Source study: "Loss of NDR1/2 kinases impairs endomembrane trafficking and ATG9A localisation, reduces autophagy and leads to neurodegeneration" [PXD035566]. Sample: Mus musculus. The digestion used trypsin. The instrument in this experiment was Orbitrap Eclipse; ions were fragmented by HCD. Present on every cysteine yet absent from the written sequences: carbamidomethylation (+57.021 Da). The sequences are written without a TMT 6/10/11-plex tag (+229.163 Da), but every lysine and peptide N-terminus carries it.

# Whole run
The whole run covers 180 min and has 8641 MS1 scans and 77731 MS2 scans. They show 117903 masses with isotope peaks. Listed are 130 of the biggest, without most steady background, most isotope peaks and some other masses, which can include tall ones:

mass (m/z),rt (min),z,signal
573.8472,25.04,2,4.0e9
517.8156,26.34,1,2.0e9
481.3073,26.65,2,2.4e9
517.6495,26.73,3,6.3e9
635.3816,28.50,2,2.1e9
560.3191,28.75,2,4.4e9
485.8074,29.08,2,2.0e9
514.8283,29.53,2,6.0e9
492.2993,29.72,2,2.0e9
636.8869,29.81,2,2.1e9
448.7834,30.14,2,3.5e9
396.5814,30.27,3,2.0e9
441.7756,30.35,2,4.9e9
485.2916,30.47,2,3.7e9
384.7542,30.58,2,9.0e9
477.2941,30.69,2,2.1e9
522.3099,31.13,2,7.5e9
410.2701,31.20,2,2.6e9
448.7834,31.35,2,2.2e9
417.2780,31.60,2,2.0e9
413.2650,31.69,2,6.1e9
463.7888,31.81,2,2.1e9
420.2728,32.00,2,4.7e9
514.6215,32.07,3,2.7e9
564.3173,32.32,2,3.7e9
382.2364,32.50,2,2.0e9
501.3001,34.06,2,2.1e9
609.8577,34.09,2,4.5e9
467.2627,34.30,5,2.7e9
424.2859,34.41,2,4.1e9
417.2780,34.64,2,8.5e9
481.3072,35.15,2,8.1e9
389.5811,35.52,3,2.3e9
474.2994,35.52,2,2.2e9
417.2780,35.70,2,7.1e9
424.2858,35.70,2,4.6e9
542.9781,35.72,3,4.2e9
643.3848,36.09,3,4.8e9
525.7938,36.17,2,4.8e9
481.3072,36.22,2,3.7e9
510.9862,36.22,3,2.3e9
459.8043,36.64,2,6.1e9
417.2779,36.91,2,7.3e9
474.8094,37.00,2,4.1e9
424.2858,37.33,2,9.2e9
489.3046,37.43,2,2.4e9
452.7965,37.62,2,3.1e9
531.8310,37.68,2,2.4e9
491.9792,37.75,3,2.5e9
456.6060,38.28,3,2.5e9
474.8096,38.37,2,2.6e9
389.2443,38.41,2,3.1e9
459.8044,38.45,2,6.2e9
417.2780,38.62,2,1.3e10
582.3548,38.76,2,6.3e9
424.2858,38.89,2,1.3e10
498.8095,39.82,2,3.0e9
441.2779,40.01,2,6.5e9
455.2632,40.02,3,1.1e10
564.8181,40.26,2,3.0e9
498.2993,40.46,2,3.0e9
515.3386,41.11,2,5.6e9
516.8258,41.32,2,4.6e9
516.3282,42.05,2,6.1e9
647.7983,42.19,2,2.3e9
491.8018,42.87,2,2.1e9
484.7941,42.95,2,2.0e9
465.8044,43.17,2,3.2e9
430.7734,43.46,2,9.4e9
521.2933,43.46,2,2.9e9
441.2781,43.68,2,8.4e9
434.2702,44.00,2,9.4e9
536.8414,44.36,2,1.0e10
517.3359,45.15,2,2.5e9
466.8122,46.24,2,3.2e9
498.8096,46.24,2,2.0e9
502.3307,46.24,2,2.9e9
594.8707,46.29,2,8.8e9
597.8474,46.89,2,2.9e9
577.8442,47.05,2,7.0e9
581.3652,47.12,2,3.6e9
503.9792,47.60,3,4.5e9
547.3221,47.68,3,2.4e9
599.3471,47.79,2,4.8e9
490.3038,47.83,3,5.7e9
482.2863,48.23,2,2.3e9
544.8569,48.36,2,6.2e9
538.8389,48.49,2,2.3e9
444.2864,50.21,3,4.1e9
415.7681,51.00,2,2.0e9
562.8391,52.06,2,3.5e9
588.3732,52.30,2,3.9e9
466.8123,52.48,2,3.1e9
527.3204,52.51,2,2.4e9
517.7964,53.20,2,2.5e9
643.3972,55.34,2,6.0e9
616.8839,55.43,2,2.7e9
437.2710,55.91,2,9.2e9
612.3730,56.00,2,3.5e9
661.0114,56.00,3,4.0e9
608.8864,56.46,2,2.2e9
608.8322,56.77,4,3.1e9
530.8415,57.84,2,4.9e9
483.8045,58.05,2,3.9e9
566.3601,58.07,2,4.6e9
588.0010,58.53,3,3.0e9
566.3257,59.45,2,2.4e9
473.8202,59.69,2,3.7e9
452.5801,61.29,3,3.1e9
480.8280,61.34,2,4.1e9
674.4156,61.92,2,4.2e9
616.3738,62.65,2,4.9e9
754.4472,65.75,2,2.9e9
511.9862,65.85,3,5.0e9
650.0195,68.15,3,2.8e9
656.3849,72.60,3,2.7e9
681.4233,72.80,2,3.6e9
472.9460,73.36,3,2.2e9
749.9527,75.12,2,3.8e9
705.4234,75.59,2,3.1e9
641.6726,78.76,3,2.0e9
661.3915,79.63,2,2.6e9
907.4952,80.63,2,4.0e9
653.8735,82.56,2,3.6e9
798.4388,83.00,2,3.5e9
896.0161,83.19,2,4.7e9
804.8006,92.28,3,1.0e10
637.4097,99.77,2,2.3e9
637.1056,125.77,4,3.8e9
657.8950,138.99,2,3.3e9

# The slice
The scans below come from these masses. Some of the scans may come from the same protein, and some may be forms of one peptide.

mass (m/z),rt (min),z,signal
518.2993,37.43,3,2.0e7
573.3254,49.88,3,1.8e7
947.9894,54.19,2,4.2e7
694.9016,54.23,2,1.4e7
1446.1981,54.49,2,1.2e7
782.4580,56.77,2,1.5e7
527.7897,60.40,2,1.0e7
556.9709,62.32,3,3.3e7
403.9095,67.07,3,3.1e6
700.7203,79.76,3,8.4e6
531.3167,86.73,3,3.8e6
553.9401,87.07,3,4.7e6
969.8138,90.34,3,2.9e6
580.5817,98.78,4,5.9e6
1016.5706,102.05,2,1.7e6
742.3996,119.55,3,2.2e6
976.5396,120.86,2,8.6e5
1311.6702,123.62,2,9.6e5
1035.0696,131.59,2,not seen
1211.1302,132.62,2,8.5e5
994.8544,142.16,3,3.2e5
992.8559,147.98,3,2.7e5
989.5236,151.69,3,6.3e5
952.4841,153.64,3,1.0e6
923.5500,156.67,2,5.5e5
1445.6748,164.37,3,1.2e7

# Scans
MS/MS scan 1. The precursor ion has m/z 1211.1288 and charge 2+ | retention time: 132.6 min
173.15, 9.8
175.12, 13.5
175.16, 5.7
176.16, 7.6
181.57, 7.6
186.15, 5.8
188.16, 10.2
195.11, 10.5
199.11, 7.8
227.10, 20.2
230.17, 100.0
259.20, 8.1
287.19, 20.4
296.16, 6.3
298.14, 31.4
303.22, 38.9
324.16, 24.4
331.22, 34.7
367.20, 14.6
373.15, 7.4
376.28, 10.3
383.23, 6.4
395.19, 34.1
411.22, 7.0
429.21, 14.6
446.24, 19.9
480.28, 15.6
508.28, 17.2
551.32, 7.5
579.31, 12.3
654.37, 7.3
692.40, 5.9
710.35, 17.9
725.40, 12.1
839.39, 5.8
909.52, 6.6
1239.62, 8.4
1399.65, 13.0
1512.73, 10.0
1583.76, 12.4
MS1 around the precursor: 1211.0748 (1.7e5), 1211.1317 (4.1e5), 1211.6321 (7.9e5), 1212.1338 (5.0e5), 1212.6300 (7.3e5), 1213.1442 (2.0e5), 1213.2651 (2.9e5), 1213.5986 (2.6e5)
Suggested sequence: TPPEAIALCSSLLEYTPSSR
Confidence: 99%
From: Glycogen synthase kinase-3 alpha (Gsk3a, Q2NL51)
Marked peaks: 175.12 (y1), 230.17 (whole tag), 298.14 (int PEA), 303.22 (a1), 324.16 (int PPE), 331.22 (b1), 395.19 (int PPEA), 411.22 (int PEAI), 429.21 (y4-NH3), 446.24 (y4), 508.28 (int PPEAI), 579.31 (int PPEAIA), 654.37 (b4), 710.35 (y6), 725.40 (b5), 839.39 (y7), 909.52 (b7), 1239.62 (y11), 1399.65 (y12), 1512.73 (y13), 1583.76 (y14)

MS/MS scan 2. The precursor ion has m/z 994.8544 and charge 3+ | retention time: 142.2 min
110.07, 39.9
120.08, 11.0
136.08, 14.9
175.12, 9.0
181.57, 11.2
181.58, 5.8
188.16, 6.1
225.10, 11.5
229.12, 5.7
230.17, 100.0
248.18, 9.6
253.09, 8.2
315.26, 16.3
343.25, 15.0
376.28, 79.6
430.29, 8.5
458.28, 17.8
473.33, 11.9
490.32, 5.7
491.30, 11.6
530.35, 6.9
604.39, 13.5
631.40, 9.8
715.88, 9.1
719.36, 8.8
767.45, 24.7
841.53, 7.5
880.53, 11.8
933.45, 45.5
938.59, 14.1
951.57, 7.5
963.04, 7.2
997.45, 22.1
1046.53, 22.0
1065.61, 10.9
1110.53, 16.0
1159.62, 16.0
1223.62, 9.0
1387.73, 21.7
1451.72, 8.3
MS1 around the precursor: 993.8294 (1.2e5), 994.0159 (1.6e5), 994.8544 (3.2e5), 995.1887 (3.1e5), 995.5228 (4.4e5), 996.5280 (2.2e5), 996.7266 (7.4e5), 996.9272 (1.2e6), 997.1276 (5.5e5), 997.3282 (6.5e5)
Suggested sequence: LDM(ox)NYDLLLDHSEINAIYLDK
Confidence: 99%
From: Testican-1 (Spock1, Q62288)
Marked peaks: 110.07 (imm. H), 136.08 (imm. Y), 225.10 (int HS), 229.12 (int DL), 230.17 (whole tag), 253.09 (int DH), 315.26 (a1), 343.25 (b1), 376.28 (y1), 430.29 (a2), 458.28 (b2), 491.30 (y2), 604.39 (y3), 719.36 (b4), 767.45 (y4), 880.53 (y5), 933.45 (b6-CH4SO), 951.57 (y6), 997.45 (b6), 1046.53 (b7-CH4SO), 1065.61 (y7), 1110.53 (b7), 1159.62 (b8-CH4SO), 1223.62 (b8), 1387.73 (b10-CH4SO), 1451.72 (b10)

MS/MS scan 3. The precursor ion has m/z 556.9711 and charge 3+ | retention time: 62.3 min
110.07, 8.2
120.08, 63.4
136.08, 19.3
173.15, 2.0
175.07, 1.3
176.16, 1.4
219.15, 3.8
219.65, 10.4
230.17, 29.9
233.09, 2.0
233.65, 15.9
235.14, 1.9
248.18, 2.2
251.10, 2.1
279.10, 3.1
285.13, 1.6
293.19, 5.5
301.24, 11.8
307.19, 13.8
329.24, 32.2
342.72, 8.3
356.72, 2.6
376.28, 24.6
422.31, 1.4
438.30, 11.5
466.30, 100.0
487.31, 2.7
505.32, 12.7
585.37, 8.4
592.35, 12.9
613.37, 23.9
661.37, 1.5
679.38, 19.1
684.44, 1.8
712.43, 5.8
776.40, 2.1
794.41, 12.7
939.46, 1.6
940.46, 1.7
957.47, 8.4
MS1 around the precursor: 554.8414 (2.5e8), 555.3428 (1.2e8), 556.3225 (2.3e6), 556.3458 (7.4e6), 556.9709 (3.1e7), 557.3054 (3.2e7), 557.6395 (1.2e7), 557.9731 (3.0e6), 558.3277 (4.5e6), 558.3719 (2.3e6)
Suggested sequence: VHFVYDSSEK
Confidence: 99%
From: Lysosome-associated membrane glycoprotein 5 (Lamp5, Q9D387)
Marked peaks: 110.07 (imm. H), 120.08 (imm. F), 136.08 (imm. Y), 175.07 (int SS), 230.17 (whole tag), 233.65 (b2^2), 251.10 (int YD-CO), 279.10 (int YD), 285.13 (int HF), 301.24 (a1), 307.19 (b3^2), 329.24 (b1), 356.72 (b4^2), 376.28 (y1), 438.30 (a2), 466.30 (b2), 487.31 (y2-H2O), 505.32 (y2), 585.37 (a3), 592.35 (y3), 613.37 (b3), 661.37 (y4-H2O), 679.38 (y4), 684.44 (a4), 712.43 (b4), 776.40 (y5-H2O), 794.41 (y5), 939.46 (y6-H2O), 940.46 (y6-H2O isotope), 957.47 (y6)

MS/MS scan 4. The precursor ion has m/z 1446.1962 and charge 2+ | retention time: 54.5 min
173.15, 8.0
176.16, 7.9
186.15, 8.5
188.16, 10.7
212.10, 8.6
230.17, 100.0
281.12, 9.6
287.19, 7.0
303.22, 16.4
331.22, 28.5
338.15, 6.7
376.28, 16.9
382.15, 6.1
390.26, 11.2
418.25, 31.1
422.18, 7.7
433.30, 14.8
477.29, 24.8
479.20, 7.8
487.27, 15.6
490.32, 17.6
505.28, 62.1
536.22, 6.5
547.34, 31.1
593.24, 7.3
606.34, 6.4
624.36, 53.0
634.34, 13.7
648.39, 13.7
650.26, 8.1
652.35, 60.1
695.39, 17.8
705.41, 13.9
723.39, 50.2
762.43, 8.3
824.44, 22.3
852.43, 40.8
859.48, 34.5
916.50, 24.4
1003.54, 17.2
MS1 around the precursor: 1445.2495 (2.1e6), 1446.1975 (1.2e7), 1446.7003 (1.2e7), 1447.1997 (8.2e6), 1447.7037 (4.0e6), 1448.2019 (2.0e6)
Suggested sequence: TSSFAEPGGGGGGGGGGPGGSASGPGGTGGGK
Confidence: 99%
From: Glycogen synthase kinase-3 alpha (Gsk3a, Q2NL51)
Marked peaks: 212.10 (int PGG), 230.17 (whole tag), 303.22 (a1), 331.22 (b1), 376.28 (y1), 390.26 (a2), 418.25 (b2), 433.30 (y2), 477.29 (a3), 487.27 (b3-H2O), 490.32 (y3), 505.28 (b3), 547.34 (y4), 624.36 (a4), 634.34 (b4-H2O), 648.39 (y5), 652.35 (b4), 695.39 (a5), 705.41 (y6), 723.39 (b5), 762.43 (y7), 824.44 (a6), 852.43 (b6), 859.48 (y8), 916.50 (y9), 1003.54 (y10)

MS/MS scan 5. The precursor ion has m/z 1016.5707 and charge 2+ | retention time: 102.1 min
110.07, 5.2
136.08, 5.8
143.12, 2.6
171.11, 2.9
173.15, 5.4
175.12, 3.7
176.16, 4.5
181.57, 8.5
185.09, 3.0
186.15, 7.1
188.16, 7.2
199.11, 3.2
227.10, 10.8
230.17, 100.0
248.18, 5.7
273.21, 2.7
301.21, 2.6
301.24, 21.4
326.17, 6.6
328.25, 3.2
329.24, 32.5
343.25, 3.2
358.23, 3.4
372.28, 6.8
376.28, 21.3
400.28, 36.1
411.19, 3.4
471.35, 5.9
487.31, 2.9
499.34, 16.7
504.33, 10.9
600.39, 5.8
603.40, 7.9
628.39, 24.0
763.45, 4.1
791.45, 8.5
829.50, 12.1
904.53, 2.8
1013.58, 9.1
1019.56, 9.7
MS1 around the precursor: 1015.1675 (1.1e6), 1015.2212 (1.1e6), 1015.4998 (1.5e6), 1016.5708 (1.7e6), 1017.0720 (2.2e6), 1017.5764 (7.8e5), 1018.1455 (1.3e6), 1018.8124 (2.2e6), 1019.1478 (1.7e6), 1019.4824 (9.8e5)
Suggested sequence: VAVEYLDPSPEVQK
Confidence: 99%
From: Mitotic checkpoint protein BUB3 (Bub3, Q9WVA3)
Marked peaks: 136.08 (imm. Y), 143.12 (int AV-CO), 171.11 (int AV), 185.09 (int PS), 199.11 (int PE-CO), 227.10 (int PE), 230.17 (whole tag), 301.24 (a1), 326.17 (int LDP), 329.24 (b1), 372.28 (a2), 376.28 (y1), 400.28 (b2), 411.19 (int PSPE), 471.35 (a3), 487.31 (y2-NH3), 499.34 (b3), 504.33 (y2), 600.39 (a4), 603.40 (y3), 628.39 (b4), 763.45 (a5), 791.45 (b5), 829.50 (y5), 904.53 (b6), 1013.58 (y7), 1019.56 (b7)

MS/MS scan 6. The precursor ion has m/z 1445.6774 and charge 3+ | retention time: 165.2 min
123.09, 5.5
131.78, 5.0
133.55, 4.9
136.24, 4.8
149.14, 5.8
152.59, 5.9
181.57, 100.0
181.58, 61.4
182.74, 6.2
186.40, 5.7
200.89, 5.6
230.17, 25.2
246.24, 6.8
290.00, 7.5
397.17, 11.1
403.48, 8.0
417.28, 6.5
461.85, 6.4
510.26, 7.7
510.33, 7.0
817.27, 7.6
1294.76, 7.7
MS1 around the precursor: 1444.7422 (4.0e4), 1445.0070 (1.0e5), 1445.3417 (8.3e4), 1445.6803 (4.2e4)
Suggested sequence: no reliable match

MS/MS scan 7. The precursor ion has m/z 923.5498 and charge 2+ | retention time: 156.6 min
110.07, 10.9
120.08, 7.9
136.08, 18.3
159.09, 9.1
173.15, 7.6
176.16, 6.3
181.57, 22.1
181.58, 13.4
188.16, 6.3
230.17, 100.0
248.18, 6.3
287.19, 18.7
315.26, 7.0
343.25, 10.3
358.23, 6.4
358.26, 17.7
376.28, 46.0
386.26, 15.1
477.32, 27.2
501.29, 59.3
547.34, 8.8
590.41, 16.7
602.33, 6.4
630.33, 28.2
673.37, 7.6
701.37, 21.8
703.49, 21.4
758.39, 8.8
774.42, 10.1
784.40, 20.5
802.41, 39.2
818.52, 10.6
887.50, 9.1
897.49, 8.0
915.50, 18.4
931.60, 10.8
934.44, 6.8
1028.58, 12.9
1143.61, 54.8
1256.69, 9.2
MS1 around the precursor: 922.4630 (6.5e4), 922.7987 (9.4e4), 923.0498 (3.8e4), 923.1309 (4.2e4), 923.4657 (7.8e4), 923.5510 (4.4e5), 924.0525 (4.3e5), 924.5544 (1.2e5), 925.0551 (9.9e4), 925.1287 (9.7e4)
Suggested sequence: GVDEATIIDILTK
Confidence: 99%
From: Annexin A1 (Anxa1, P10107)
Marked peaks: 230.17 (whole tag), 287.19 (b1), 358.26 (a2), 376.28 (y1), 386.26 (b2), 477.32 (y2), 501.29 (b3), 590.41 (y3), 602.33 (a4), 630.33 (b4), 673.37 (a5), 701.37 (b5), 703.49 (y4), 774.42 (a6), 784.40 (b6-H2O), 802.41 (b6), 818.52 (y5), 887.50 (a7), 897.49 (b7-H2O), 915.50 (b7), 931.60 (y6), 1028.58 (b8), 1143.61 (b9), 1256.69 (b10)

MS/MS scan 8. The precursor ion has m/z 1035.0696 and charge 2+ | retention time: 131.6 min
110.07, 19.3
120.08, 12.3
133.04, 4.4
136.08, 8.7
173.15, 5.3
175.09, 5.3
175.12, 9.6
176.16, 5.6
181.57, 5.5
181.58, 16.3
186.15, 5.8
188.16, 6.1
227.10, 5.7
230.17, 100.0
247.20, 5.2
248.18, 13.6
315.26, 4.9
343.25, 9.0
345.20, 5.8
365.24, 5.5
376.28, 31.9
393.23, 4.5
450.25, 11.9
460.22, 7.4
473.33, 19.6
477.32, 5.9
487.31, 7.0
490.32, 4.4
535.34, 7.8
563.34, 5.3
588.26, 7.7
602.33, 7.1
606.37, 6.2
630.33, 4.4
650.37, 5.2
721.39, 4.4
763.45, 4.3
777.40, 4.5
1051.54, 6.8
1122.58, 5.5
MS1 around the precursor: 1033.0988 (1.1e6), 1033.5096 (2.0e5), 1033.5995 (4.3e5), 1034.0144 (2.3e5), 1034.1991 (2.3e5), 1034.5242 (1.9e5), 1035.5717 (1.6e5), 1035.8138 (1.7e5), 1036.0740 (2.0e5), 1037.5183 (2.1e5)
Suggested sequence: YGISLCQAILDETK
Confidence: 99%
From: Annexin A1 (Anxa1, P10107)
Marked peaks: 133.04 (imm. C(cam)), 136.08 (imm. Y), 230.17 (whole tag), 365.24 (a1), 376.28 (y1), 393.23 (b1), 450.25 (b2), 477.32 (y2), 535.34 (a3), 563.34 (b3), 606.37 (y3), 650.37 (b4), 721.39 (y4), 763.45 (b5), 1051.54 (b7), 1122.58 (b8)

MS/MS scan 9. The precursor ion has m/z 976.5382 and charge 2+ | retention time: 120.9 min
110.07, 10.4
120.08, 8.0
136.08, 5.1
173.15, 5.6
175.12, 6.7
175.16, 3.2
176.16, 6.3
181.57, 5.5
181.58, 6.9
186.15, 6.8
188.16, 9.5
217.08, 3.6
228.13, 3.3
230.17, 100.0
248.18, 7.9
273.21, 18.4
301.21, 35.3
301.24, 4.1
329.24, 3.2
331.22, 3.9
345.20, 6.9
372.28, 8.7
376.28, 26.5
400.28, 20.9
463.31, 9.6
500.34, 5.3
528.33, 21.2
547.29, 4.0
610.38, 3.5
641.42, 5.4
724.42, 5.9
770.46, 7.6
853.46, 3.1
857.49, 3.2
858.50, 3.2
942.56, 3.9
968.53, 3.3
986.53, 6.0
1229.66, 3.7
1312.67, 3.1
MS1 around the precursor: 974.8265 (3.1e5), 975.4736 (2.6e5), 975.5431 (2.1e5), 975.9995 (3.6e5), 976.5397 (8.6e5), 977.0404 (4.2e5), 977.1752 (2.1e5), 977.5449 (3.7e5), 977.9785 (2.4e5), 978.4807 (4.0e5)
Suggested sequence: AVQLESELENFSK
Confidence: 99%
From: Mitofusin-1 (Mfn1, Q811U4)
Marked peaks: 120.08 (imm. F), 217.08 (int ES), 228.13 (int VQ), 230.17 (whole tag), 273.21 (a1), 301.21 (b1), 372.28 (a2), 376.28 (y1), 400.28 (b2), 463.31 (y2), 500.34 (a3), 528.33 (b3), 610.38 (y3), 641.42 (b4), 724.42 (y4), 770.46 (b5), 853.46 (y5), 857.49 (b6), 858.50 (b6 isotope), 968.53 (b7-H2O), 986.53 (b7)

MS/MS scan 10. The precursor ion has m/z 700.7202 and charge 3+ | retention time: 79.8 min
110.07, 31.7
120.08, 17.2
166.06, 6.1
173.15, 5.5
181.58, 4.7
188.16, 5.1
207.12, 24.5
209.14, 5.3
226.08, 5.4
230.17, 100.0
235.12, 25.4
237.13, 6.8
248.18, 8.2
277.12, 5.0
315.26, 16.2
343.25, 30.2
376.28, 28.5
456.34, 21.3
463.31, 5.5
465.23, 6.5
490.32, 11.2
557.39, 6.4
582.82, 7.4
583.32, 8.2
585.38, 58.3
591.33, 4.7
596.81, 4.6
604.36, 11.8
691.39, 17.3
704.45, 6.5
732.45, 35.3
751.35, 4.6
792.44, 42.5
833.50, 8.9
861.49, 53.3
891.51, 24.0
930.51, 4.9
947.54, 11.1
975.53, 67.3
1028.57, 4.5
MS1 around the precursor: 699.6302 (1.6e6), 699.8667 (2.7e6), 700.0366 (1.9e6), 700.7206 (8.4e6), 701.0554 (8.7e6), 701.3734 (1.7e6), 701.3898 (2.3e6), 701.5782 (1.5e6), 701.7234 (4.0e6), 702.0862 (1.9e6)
Suggested sequence: ILEFENPHVTSNNK
Confidence: 99%
From: Intraflagellar transport protein 22 homolog (Ift22, Q9DAI2)
Marked peaks: 110.07 (imm. H), 120.08 (imm. F), 207.12 (int PH-CO), 209.14 (int HV-CO), 230.17 (whole tag), 235.12 (int PH), 237.13 (int HV), 277.12 (int EF), 315.26 (a1), 343.25 (b1), 376.28 (y1), 456.34 (b2), 490.32 (y2), 557.39 (a3), 585.38 (b3), 596.81 (b8-NH3^2), 604.36 (y3), 691.39 (y4), 704.45 (a4), 732.45 (b4), 792.44 (y5), 833.50 (a5), 861.49 (b5), 891.51 (y6), 947.54 (a6), 975.53 (b6), 1028.57 (y7)

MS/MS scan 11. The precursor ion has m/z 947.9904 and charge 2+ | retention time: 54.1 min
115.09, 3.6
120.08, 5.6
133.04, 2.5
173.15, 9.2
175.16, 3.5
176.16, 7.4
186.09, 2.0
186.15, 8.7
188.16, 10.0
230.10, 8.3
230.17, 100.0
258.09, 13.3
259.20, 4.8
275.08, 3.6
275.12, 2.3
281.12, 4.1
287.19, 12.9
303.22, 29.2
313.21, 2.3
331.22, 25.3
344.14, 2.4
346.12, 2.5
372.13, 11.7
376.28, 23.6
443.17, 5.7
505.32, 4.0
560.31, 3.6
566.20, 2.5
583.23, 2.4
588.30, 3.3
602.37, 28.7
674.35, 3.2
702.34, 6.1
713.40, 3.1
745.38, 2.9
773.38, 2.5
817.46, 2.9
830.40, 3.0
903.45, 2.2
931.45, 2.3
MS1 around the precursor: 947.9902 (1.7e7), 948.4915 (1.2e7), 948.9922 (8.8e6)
Suggested sequence: TPCNAGTFSQPEK
Confidence: 99%
From: Mitotic checkpoint protein BUB3 (Bub3, Q9WVA3)
Marked peaks: 120.08 (imm. F), 133.04 (imm. C(cam)), 230.17 (whole tag), 303.22 (a1), 331.22 (b1), 346.12 (int CNA), 372.13 (int PCN), 376.28 (y1), 443.17 (int PCNA), 505.32 (y2), 560.31 (a3), 588.30 (b3), 602.37 (y3), 674.35 (a4), 702.34 (b4), 713.40 (y4-NH3), 745.38 (a5), 773.38 (b5), 817.46 (y5), 830.40 (b6), 903.45 (a7), 931.45 (b7)

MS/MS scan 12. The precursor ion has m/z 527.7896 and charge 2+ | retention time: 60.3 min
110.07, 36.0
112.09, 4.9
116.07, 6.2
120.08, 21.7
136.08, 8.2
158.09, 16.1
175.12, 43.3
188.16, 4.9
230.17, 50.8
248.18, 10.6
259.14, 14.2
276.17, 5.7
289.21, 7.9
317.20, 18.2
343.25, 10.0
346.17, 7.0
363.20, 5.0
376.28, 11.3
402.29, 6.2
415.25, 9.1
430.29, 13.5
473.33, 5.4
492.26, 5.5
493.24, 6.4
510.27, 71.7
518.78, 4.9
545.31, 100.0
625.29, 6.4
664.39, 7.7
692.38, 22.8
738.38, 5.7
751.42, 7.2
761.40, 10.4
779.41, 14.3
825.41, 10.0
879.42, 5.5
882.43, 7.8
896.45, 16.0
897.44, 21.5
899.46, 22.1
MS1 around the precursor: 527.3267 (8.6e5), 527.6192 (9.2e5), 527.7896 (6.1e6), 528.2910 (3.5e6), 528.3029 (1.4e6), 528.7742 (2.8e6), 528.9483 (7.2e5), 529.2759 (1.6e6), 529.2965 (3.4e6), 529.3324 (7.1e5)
Suggested sequence: SLDFSTR
Confidence: 99%
From: SHC-transforming protein 3 (Shc3, Q61120)
Marked peaks: 112.09 (imm. R-NH3), 120.08 (imm. F), 158.09 (y1-NH3), 175.12 (y1), 230.17 (whole tag), 259.14 (y2-NH3), 276.17 (y2), 289.21 (a1), 317.20 (b1), 346.17 (y3-NH3), 363.20 (y3), 402.29 (a2), 430.29 (b2), 492.26 (y4-H2O), 493.24 (y4-NH3), 510.27 (y4), 518.78 (precursor-H2O^2), 545.31 (b3), 625.29 (y5), 664.39 (a4), 692.38 (b4), 738.38 (y6), 751.42 (a5), 761.40 (b5-H2O), 779.41 (b5)

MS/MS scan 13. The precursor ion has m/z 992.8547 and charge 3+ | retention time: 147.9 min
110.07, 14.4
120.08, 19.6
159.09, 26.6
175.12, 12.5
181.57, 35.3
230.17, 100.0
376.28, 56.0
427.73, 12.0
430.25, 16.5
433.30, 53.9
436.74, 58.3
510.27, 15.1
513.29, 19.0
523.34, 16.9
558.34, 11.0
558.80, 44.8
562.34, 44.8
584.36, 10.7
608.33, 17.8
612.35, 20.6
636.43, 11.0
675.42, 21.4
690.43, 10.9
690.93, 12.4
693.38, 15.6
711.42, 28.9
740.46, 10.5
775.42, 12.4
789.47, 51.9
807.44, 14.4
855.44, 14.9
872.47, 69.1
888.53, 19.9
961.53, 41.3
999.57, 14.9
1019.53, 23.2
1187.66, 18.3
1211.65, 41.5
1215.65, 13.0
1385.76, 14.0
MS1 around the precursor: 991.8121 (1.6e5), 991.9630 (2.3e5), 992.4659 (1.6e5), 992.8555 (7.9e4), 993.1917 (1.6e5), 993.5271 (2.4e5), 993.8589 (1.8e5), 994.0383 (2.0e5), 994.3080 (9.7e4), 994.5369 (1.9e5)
Suggested sequence: RELEDFPVLGIDCEWVNLEGK
Confidence: 99%
From: Exonuclease 3'-5' domain-containing protein 2 (Exd2, Q8VEG4)
Marked peaks: 120.08 (imm. F), 159.09 (imm. W), 230.17 (whole tag), 376.28 (y1), 427.73 (b5-H2O^2), 433.30 (y2), 436.74 (b5^2), 510.27 (b6^2), 558.80 (b7^2), 562.34 (y3), 608.33 (b8^2), 675.42 (y4), 693.38 (b10^2), 789.47 (y5), 807.44 (b12^2), 855.44 (b5-NH3), 872.47 (b5), 888.53 (y6), 1019.53 (b6), 1187.66 (a8), 1215.65 (b8), 1385.76 (b10)

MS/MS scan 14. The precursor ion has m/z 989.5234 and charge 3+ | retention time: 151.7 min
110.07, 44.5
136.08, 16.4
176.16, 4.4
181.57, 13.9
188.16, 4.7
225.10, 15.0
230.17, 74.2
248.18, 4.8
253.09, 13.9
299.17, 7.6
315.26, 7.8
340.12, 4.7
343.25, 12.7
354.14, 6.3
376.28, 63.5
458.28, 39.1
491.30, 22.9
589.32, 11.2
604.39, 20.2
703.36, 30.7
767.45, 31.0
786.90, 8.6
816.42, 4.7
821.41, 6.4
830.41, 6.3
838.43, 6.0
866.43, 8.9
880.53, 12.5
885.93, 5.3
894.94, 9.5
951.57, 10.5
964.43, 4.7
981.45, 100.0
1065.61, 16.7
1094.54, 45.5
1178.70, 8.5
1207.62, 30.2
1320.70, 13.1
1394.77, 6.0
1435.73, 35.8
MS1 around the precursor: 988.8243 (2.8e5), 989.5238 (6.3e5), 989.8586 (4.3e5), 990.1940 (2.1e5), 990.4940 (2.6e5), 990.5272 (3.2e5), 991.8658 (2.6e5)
Against scan 2, this peptide measures about 15.99 Da lighter. The peaks in common include scan 2's b2, y1, y2, y3, y4, y5, y6 and y7. Shifted by that mass: that scan's b4 to 703.36, b6 to 981.45, b7 to 1094.54, b8 to 1207.62, b10 to 1435.73.
Suggested sequence: LDMNYDLLLDHSEINAIYLDK
Confidence: 99%
From: Testican-1 (Spock1, Q62288)
Marked peaks: 110.07 (imm. H), 136.08 (imm. Y), 225.10 (int HS), 230.17 (whole tag), 253.09 (int DH), 299.17 (int INA), 315.26 (a1), 340.12 (int DHS), 343.25 (b1), 354.14 (int HSE), 376.28 (y1), 458.28 (b2), 491.30 (y2), 589.32 (b3), 604.39 (y3), 703.36 (b4), 767.45 (y4), 786.90 (b11^2), 821.41 (b12-H2O^2), 830.41 (b12^2), 838.43 (a5), 866.43 (b5), 880.53 (y5), 885.93 (b13-H2O^2), 894.94 (b13^2), 951.57 (y6), 964.43 (b6-NH3), 981.45 (b6), 1065.61 (y7), 1094.54 (b7), 1178.70 (y8), 1207.62 (b8), 1320.70 (b9), 1394.77 (y10), 1435.73 (b10)

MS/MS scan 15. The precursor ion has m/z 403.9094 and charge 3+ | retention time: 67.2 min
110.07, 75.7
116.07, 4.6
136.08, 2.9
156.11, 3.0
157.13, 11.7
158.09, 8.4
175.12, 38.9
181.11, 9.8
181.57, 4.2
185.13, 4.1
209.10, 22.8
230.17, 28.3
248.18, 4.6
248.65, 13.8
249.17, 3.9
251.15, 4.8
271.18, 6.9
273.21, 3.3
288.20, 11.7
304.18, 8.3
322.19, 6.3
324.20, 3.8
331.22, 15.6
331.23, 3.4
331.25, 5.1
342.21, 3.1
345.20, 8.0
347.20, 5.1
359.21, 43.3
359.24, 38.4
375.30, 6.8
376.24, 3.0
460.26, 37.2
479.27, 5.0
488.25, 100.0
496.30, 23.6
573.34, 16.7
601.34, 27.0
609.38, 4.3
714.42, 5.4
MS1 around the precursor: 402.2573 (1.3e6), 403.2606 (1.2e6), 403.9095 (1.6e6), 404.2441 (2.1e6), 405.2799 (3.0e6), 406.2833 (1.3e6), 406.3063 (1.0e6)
Suggested sequence: EELLHALR
Confidence: 99%
From: Exonuclease 3'-5' domain-containing protein 2 (Exd2, Q8VEG4)
Marked peaks: 110.07 (imm. H), 157.13 (int AL-CO), 158.09 (y1-NH3), 175.12 (y1), 181.11 (int HA-CO), 185.13 (int AL), 209.10 (int HA), 230.17 (whole tag), 248.65 (y4^2), 251.15 (int LH), 271.18 (y2-NH3), 288.20 (y2), 322.19 (int LHA), 331.22 (a1), 342.21 (y3-NH3), 359.21 (b1), 359.24 (y3), 460.26 (a2), 479.27 (y4-NH3), 488.25 (b2), 496.30 (y4), 573.34 (a3), 601.34 (b3), 609.38 (y5), 714.42 (b4)

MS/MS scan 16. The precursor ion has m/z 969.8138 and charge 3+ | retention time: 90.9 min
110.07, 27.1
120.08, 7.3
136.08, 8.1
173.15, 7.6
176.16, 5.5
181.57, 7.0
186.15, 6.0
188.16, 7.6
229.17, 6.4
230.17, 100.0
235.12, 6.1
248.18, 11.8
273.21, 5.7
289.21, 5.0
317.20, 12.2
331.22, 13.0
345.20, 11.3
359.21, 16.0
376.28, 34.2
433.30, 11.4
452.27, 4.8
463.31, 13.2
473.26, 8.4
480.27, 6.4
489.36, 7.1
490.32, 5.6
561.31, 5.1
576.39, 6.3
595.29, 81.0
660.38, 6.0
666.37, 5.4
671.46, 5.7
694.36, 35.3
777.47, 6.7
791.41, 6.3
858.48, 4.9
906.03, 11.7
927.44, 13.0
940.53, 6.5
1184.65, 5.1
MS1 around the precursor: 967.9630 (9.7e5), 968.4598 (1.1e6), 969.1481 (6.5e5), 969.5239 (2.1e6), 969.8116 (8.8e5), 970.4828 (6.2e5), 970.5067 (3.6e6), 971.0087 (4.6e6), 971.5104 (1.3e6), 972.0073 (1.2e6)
Suggested sequence: no confident match

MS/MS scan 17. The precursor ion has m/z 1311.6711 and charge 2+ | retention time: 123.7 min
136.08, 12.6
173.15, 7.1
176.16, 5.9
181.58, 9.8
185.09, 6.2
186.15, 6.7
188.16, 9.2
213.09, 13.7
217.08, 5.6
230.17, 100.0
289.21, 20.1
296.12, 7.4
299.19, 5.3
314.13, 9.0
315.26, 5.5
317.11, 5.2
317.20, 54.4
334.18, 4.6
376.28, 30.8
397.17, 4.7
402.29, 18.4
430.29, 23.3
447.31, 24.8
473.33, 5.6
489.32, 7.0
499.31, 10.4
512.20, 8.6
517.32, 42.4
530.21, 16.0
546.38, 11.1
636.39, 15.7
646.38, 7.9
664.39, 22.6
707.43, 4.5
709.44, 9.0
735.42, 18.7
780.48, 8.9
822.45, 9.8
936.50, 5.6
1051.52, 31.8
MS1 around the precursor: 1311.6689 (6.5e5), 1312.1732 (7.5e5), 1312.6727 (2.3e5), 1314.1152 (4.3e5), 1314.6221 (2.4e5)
Suggested sequence: SISFASGGDPDTTDYVAYVAK
Confidence: 99%
From: SHC-transforming protein 3 (Shc3, Q61120) (or a close relative)
Marked peaks: 136.08 (imm. Y), 185.09 (int DP-CO), 213.09 (int DP), 217.08 (int DT), 230.17 (whole tag), 289.21 (a1), 296.12 (int PDT-H2O), 314.13 (int PDT), 317.11 (int SGGD), 317.20 (b1), 334.18 (int YVA), 376.28 (y1), 402.29 (a2), 430.29 (b2), 447.31 (y2), 489.32 (a3), 499.31 (b3-H2O), 517.32 (b3), 530.21 (int PDTTD), 546.38 (y3), 636.39 (a4), 646.38 (b4-H2O), 664.39 (b4), 707.43 (a5), 709.44 (y4), 735.42 (b5), 780.48 (y5), 822.45 (b6), 936.50 (b8), 1051.52 (b9)

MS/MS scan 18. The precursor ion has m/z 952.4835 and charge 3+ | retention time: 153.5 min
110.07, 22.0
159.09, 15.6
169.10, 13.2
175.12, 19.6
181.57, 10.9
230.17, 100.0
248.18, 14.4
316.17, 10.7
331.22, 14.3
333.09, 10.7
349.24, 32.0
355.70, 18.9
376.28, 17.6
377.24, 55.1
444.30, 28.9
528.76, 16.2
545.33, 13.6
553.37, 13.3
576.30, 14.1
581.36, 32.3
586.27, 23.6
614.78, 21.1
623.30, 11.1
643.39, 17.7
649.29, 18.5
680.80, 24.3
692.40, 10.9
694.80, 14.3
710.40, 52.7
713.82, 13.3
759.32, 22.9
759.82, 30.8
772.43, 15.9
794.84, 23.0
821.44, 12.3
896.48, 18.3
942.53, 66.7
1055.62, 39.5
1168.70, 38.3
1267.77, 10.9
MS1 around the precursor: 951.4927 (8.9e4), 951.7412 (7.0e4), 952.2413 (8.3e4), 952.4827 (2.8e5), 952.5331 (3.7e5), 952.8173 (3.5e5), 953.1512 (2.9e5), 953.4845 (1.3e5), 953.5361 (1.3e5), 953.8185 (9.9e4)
Suggested sequence: TLHEWCDGCEAVLLGIEQQVLR
Confidence: 99%
From: COP9 signalosome complex subunit 7b (Cops7b, Q8BV13)
Marked peaks: 110.07 (imm. H), 159.09 (imm. W), 175.12 (y1), 230.17 (whole tag), 331.22 (b1), 333.09 (int CDG), 355.70 (b4^2), 444.30 (b2), 528.76 (b6^2), 553.37 (a3), 581.36 (b3), 586.27 (b7^2), 614.78 (b8^2), 643.39 (y5), 692.40 (b4-H2O), 694.80 (b9^2), 710.40 (b4), 759.32 (b10^2), 759.82 (b10^2 isotope), 772.43 (y6), 794.84 (b11^2), 896.48 (b5), 942.53 (y8), 1055.62 (y9), 1168.70 (y10), 1267.77 (y11)

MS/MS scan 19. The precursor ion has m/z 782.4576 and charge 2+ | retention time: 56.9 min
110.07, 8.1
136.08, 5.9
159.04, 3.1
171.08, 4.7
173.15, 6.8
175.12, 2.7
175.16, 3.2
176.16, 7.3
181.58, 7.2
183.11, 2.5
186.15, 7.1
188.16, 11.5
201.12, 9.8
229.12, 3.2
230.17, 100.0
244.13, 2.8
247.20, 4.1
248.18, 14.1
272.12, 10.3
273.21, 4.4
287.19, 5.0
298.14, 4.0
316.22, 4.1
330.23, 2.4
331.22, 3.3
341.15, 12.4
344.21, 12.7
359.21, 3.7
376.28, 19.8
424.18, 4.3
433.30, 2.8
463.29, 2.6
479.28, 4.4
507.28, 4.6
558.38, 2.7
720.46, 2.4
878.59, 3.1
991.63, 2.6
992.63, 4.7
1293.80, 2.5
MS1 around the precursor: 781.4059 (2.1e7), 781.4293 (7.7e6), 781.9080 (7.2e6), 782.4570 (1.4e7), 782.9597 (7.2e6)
Suggested sequence: no confident match

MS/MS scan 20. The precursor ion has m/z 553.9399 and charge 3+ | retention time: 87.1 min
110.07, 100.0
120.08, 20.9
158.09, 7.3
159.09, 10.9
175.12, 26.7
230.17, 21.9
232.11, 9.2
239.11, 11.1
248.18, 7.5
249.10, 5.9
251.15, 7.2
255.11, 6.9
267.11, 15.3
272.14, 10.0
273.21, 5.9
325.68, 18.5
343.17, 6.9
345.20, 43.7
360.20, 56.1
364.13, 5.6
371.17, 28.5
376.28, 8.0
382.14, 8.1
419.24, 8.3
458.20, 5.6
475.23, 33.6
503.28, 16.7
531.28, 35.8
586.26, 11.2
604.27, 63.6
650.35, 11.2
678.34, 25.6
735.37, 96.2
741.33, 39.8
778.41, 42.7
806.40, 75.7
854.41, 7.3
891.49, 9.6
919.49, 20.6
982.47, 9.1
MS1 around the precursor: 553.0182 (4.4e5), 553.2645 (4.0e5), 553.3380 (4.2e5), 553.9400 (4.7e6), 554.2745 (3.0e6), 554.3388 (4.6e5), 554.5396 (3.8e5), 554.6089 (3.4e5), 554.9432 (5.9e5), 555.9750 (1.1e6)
Suggested sequence: DWFGALHEDANR
Confidence: 99%
From: Testican-1 (Spock1, Q62288)
Marked peaks: 110.07 (imm. H), 120.08 (imm. F), 158.09 (y1-NH3), 159.09 (imm. W), 175.12 (y1), 230.17 (whole tag), 239.11 (int HE-CO), 249.10 (int HE-H2O), 251.15 (int LH), 267.11 (int HE), 272.14 (y2-NH3), 343.17 (y3-NH3), 345.20 (b1), 360.20 (y3), 364.13 (int HED-H2O), 371.17 (y6^2), 382.14 (int HED), 458.20 (y4-NH3), 475.23 (y4), 503.28 (a2), 531.28 (b2), 586.26 (y5-H2O), 604.27 (y5), 650.35 (a3), 678.34 (b3), 735.37 (b4), 741.33 (y6), 778.41 (a5), 806.40 (b5), 854.41 (y7), 891.49 (a6), 919.49 (b6), 982.47 (y9)

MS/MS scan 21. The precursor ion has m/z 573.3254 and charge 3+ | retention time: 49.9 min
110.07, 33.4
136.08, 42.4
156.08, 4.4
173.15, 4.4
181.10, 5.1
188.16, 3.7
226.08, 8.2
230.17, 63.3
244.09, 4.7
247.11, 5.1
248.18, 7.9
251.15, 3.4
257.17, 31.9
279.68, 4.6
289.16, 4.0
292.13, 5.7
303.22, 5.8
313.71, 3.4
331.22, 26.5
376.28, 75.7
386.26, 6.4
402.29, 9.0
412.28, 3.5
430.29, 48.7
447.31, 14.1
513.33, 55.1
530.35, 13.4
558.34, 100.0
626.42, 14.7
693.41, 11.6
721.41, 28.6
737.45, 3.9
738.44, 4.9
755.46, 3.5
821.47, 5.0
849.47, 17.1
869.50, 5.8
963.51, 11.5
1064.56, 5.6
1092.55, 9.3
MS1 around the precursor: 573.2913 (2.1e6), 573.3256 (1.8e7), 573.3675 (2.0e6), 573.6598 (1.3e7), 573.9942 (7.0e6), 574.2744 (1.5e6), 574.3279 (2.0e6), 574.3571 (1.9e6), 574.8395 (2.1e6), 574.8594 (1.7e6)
Suggested sequence: TVQYQNELHK
Confidence: 99%
From: Ras-related protein Rab-22A (Rab22a, P35285)
Marked peaks: 110.07 (imm. H), 136.08 (imm. Y), 226.08 (int NE-H2O), 230.17 (whole tag), 244.09 (int NE), 251.15 (int LH), 257.17 (y2^2), 292.13 (int QY), 303.22 (a1), 313.71 (y3^2), 331.22 (b1), 376.28 (y1), 402.29 (a2), 412.28 (b2-H2O), 430.29 (b2), 513.33 (y2), 530.35 (a3), 558.34 (b3), 626.42 (y3), 693.41 (a4), 721.41 (b4), 737.45 (y4-H2O), 738.44 (y4-NH3), 755.46 (y4), 821.47 (a5), 849.47 (b5), 869.50 (y5), 963.51 (b6), 1064.56 (a7), 1092.55 (b7)

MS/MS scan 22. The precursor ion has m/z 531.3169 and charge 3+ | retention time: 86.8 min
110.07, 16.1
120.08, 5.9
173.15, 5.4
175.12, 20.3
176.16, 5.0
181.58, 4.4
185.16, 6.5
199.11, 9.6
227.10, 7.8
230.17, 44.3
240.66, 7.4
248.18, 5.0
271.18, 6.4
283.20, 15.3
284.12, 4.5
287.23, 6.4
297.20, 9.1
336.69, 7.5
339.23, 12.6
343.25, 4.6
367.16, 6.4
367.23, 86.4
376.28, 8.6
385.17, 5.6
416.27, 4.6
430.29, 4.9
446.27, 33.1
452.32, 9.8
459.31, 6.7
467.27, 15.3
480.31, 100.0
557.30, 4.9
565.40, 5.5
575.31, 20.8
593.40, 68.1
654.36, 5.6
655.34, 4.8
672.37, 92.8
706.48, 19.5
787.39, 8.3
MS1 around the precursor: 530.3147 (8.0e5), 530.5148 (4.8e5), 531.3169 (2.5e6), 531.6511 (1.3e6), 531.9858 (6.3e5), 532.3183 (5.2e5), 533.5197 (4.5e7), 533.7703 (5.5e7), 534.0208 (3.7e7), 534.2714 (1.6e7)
Suggested sequence: HLLLVDPEGTIR
Confidence: 99%
From: SHC-transforming protein 3 (Shc3, Q61120)
Marked peaks: 110.07 (imm. H), 175.12 (y1), 199.11 (int PE-CO), 227.10 (int PE), 230.17 (whole tag), 240.66 (b2^2), 271.18 (y2-NH3), 284.12 (int PEG), 297.20 (b3^2), 336.69 (y6^2), 339.23 (a1), 367.23 (b1), 385.17 (int PEGT), 446.27 (y4), 452.32 (a2), 480.31 (b2), 557.30 (y5-H2O), 565.40 (a3), 575.31 (y5), 593.40 (b3), 654.36 (y6-H2O), 655.34 (y6-NH3), 672.37 (y6), 706.48 (b4), 787.39 (y7)

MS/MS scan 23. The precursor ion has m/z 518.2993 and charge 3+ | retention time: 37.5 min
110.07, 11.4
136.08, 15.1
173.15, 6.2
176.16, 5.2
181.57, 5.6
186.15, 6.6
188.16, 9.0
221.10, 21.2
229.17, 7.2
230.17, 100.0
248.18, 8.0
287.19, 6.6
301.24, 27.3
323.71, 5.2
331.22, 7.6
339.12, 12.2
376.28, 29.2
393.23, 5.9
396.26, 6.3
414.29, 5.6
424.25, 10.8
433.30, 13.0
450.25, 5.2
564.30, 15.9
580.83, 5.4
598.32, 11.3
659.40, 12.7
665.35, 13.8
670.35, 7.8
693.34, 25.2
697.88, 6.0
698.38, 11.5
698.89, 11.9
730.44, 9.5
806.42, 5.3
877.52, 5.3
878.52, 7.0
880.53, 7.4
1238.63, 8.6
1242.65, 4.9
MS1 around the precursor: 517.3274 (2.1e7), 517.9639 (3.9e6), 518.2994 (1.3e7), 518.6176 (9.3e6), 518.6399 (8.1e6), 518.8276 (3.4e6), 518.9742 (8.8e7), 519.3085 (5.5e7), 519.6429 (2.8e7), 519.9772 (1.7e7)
Suggested sequence: YGNELAGSRK
Confidence: 99%
From: Testican-1 (Spock1, Q62288)
Marked peaks: 136.08 (imm. Y), 230.17 (whole tag), 376.28 (y1), 393.23 (b1), 450.25 (b2), 564.30 (b3), 580.83 (y9^2), 659.40 (y4-NH3), 665.35 (a4), 693.34 (b4), 730.44 (y5-NH3), 806.42 (b5)

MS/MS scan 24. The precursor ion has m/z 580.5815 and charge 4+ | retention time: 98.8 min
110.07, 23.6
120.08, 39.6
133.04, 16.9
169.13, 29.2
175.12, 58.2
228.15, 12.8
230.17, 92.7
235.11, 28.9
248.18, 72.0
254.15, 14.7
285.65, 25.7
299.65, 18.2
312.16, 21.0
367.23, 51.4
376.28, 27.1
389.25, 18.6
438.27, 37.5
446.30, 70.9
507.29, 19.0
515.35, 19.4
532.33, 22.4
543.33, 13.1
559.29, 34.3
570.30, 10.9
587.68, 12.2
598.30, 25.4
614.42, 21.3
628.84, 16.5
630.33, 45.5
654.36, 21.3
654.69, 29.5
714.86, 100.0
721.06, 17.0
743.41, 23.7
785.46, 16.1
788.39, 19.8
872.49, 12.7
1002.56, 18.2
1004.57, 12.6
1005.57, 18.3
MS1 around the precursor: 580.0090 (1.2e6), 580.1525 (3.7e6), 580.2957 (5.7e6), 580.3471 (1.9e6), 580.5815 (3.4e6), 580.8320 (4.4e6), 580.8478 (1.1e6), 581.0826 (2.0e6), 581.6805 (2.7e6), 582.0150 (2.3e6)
Suggested sequence: EAEALLREDGDFLVRK
Confidence: 99%
From: SHC-transforming protein 3 (Shc3, Q61120)
Marked peaks: 120.08 (imm. F), 230.17 (whole tag), 376.28 (y1), 446.30 (y5^2), 515.35 (y2-NH3), 532.33 (y7^2), 559.29 (b3), 587.68 (y13^3), 614.42 (y3-NH3), 628.84 (b9^2), 630.33 (b4), 654.36 (y9^2), 714.86 (b11^2), 743.41 (b5), 788.39 (b12^2), 872.49 (y13-NH3^2)

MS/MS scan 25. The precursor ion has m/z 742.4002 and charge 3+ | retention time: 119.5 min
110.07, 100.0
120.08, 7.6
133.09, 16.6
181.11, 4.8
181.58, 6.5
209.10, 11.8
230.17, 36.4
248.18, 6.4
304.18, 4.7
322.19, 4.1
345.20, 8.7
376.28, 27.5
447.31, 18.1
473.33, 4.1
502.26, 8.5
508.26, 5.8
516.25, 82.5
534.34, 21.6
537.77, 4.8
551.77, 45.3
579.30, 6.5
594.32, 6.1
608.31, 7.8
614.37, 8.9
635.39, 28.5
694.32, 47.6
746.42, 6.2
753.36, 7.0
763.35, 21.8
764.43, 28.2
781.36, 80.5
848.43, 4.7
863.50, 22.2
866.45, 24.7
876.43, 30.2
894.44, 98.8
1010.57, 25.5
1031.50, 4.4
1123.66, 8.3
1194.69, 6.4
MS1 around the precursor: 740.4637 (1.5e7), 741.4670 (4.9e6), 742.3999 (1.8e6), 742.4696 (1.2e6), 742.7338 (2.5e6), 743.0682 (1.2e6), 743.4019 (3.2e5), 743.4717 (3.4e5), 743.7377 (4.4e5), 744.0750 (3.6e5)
Suggested sequence: DYADSIHAIFVETSAK
Confidence: 99%
From: Ras-related protein Rab-22A (Rab22a, P35285)
Marked peaks: 110.07 (imm. H), 120.08 (imm. F), 181.11 (int HA-CO), 209.10 (int HA), 230.17 (whole tag), 322.19 (int IHA), 345.20 (b1), 376.28 (y1), 447.31 (y2), 508.26 (b2), 516.25 (b7^2), 534.34 (y3), 551.77 (b8^2), 579.30 (b3), 608.31 (b9^2), 635.39 (y4), 694.32 (b4), 746.42 (y5-H2O), 753.36 (a5), 763.35 (b5-H2O), 764.43 (y5), 781.36 (b5), 863.50 (y6), 866.45 (a6), 876.43 (b6-H2O), 894.44 (b6), 1010.57 (y7), 1031.50 (b7), 1123.66 (y8), 1194.69 (y9)

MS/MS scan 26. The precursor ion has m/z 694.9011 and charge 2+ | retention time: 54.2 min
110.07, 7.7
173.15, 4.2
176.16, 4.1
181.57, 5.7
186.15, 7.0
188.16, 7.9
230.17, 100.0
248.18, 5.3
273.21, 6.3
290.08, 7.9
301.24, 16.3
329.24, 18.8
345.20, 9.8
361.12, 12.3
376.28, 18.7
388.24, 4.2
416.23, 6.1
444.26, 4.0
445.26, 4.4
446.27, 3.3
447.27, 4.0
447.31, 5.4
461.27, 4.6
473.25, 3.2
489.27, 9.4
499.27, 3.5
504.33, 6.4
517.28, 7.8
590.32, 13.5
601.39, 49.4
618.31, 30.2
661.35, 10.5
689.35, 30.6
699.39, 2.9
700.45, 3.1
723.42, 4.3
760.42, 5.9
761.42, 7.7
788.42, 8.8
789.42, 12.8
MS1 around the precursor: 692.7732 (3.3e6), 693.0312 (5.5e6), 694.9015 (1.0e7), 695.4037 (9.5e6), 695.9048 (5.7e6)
Suggested sequence: VCEAVPGAK
Confidence: 99%
From: SHC-transforming protein 3 (Shc3, Q61120) (or a close relative)
Marked peaks: 230.17 (whole tag), 290.08 (int CE), 301.24 (a1), 329.24 (b1), 361.12 (int CEA), 376.28 (y1), 447.31 (y2), 461.27 (a2), 489.27 (b2), 504.33 (y3), 590.32 (a3), 601.39 (y4), 618.31 (b3), 661.35 (a4), 689.35 (b4), 700.45 (y5), 760.42 (a5), 788.42 (b5)

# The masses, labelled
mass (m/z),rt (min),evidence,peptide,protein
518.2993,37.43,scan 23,YGNELAGSRK,Spock1
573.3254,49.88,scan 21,TVQYQNELHK,Rab22a
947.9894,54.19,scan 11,TPCNAGTFSQPEK,Bub3
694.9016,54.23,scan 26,VCEAVPGAK,Shc3 (or a close relative)
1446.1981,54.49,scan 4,TSSFAEPGGGGGGGGGGPGGSASGPGGTGGGK,Gsk3a
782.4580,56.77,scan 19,not assigned,-
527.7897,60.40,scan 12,SLDFSTR,Shc3
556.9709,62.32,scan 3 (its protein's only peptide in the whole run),VHFVYDSSEK,Lamp5 (rests on one peptide)
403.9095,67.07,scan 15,EELLHALR,Exd2
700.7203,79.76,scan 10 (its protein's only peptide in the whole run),ILEFENPHVTSNNK,Ift22 (rests on one peptide)
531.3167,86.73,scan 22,HLLLVDPEGTIR,Shc3
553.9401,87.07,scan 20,DWFGALHEDANR,Spock1
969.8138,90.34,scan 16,not assigned,-
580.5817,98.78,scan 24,EAEALLREDGDFLVRK,Shc3
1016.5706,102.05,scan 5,VAVEYLDPSPEVQK,Bub3
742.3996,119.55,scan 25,DYADSIHAIFVETSAK,Rab22a
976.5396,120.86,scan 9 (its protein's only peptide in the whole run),AVQLESELENFSK,Mfn1 (rests on one peptide)
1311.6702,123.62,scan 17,SISFASGGDPDTTDYVAYVAK,Shc3 (or a close relative)
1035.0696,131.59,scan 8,YGISLCQAILDETK,Anxa1
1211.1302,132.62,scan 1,TPPEAIALCSSLLEYTPSSR,Gsk3a
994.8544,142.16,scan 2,LDM(ox)NYDLLLDHSEINAIYLDK,Spock1
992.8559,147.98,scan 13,RELEDFPVLGIDCEWVNLEGK,Exd2
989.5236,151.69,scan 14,LDMNYDLLLDHSEINAIYLDK,Spock1
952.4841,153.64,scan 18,TLHEWCDGCEAVLLGIEQQVLR,Cops7b
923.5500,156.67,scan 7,GVDEATIIDILTK,Anxa1
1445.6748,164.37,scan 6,not assigned,-

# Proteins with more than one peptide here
- Scans 1 and 4: 2 peptides of Glycogen synthase kinase-3 alpha (Gsk3a, Q2NL51). These scans cover residues 19-50 and 373-392 of its 490 residues.
- Scans 2, 14, 20 and 23: 3 peptides of Testican-1 (Spock1, Q62288). These scans cover residues 215-226, 259-279 and 364-373 of its 442 residues.
- Scans 5 and 11: 2 peptides of Mitotic checkpoint protein BUB3 (Bub3, Q9WVA3). These scans cover residues 127-139 and 203-216 of its 326 residues.
- Scans 7 and 8: 2 peptides of Annexin A1 (Anxa1, P10107). These scans cover residues 59-71 and 319-332 of its 346 residues.
- Scans 12, 17, 22, 24 and 26: 5 peptides of SHC-transforming protein 3 (Shc3, Q61120). These scans cover residues 51-57, 68-76, 132-152, 388-403 and 423-434 of its 474 residues. 2 of the peptides could also come from a close relative.
- Scans 13 and 15: 2 peptides of Exonuclease 3'-5' domain-containing protein 2 (Exd2, Q8VEG4). These scans cover residues 126-146 and 550-557 of its 650 residues.
- Scans 21 and 25: 2 peptides of Ras-related protein Rab-22A (Rab22a, P35285). These scans cover residues 46-55 and 135-150 of its 194 residues.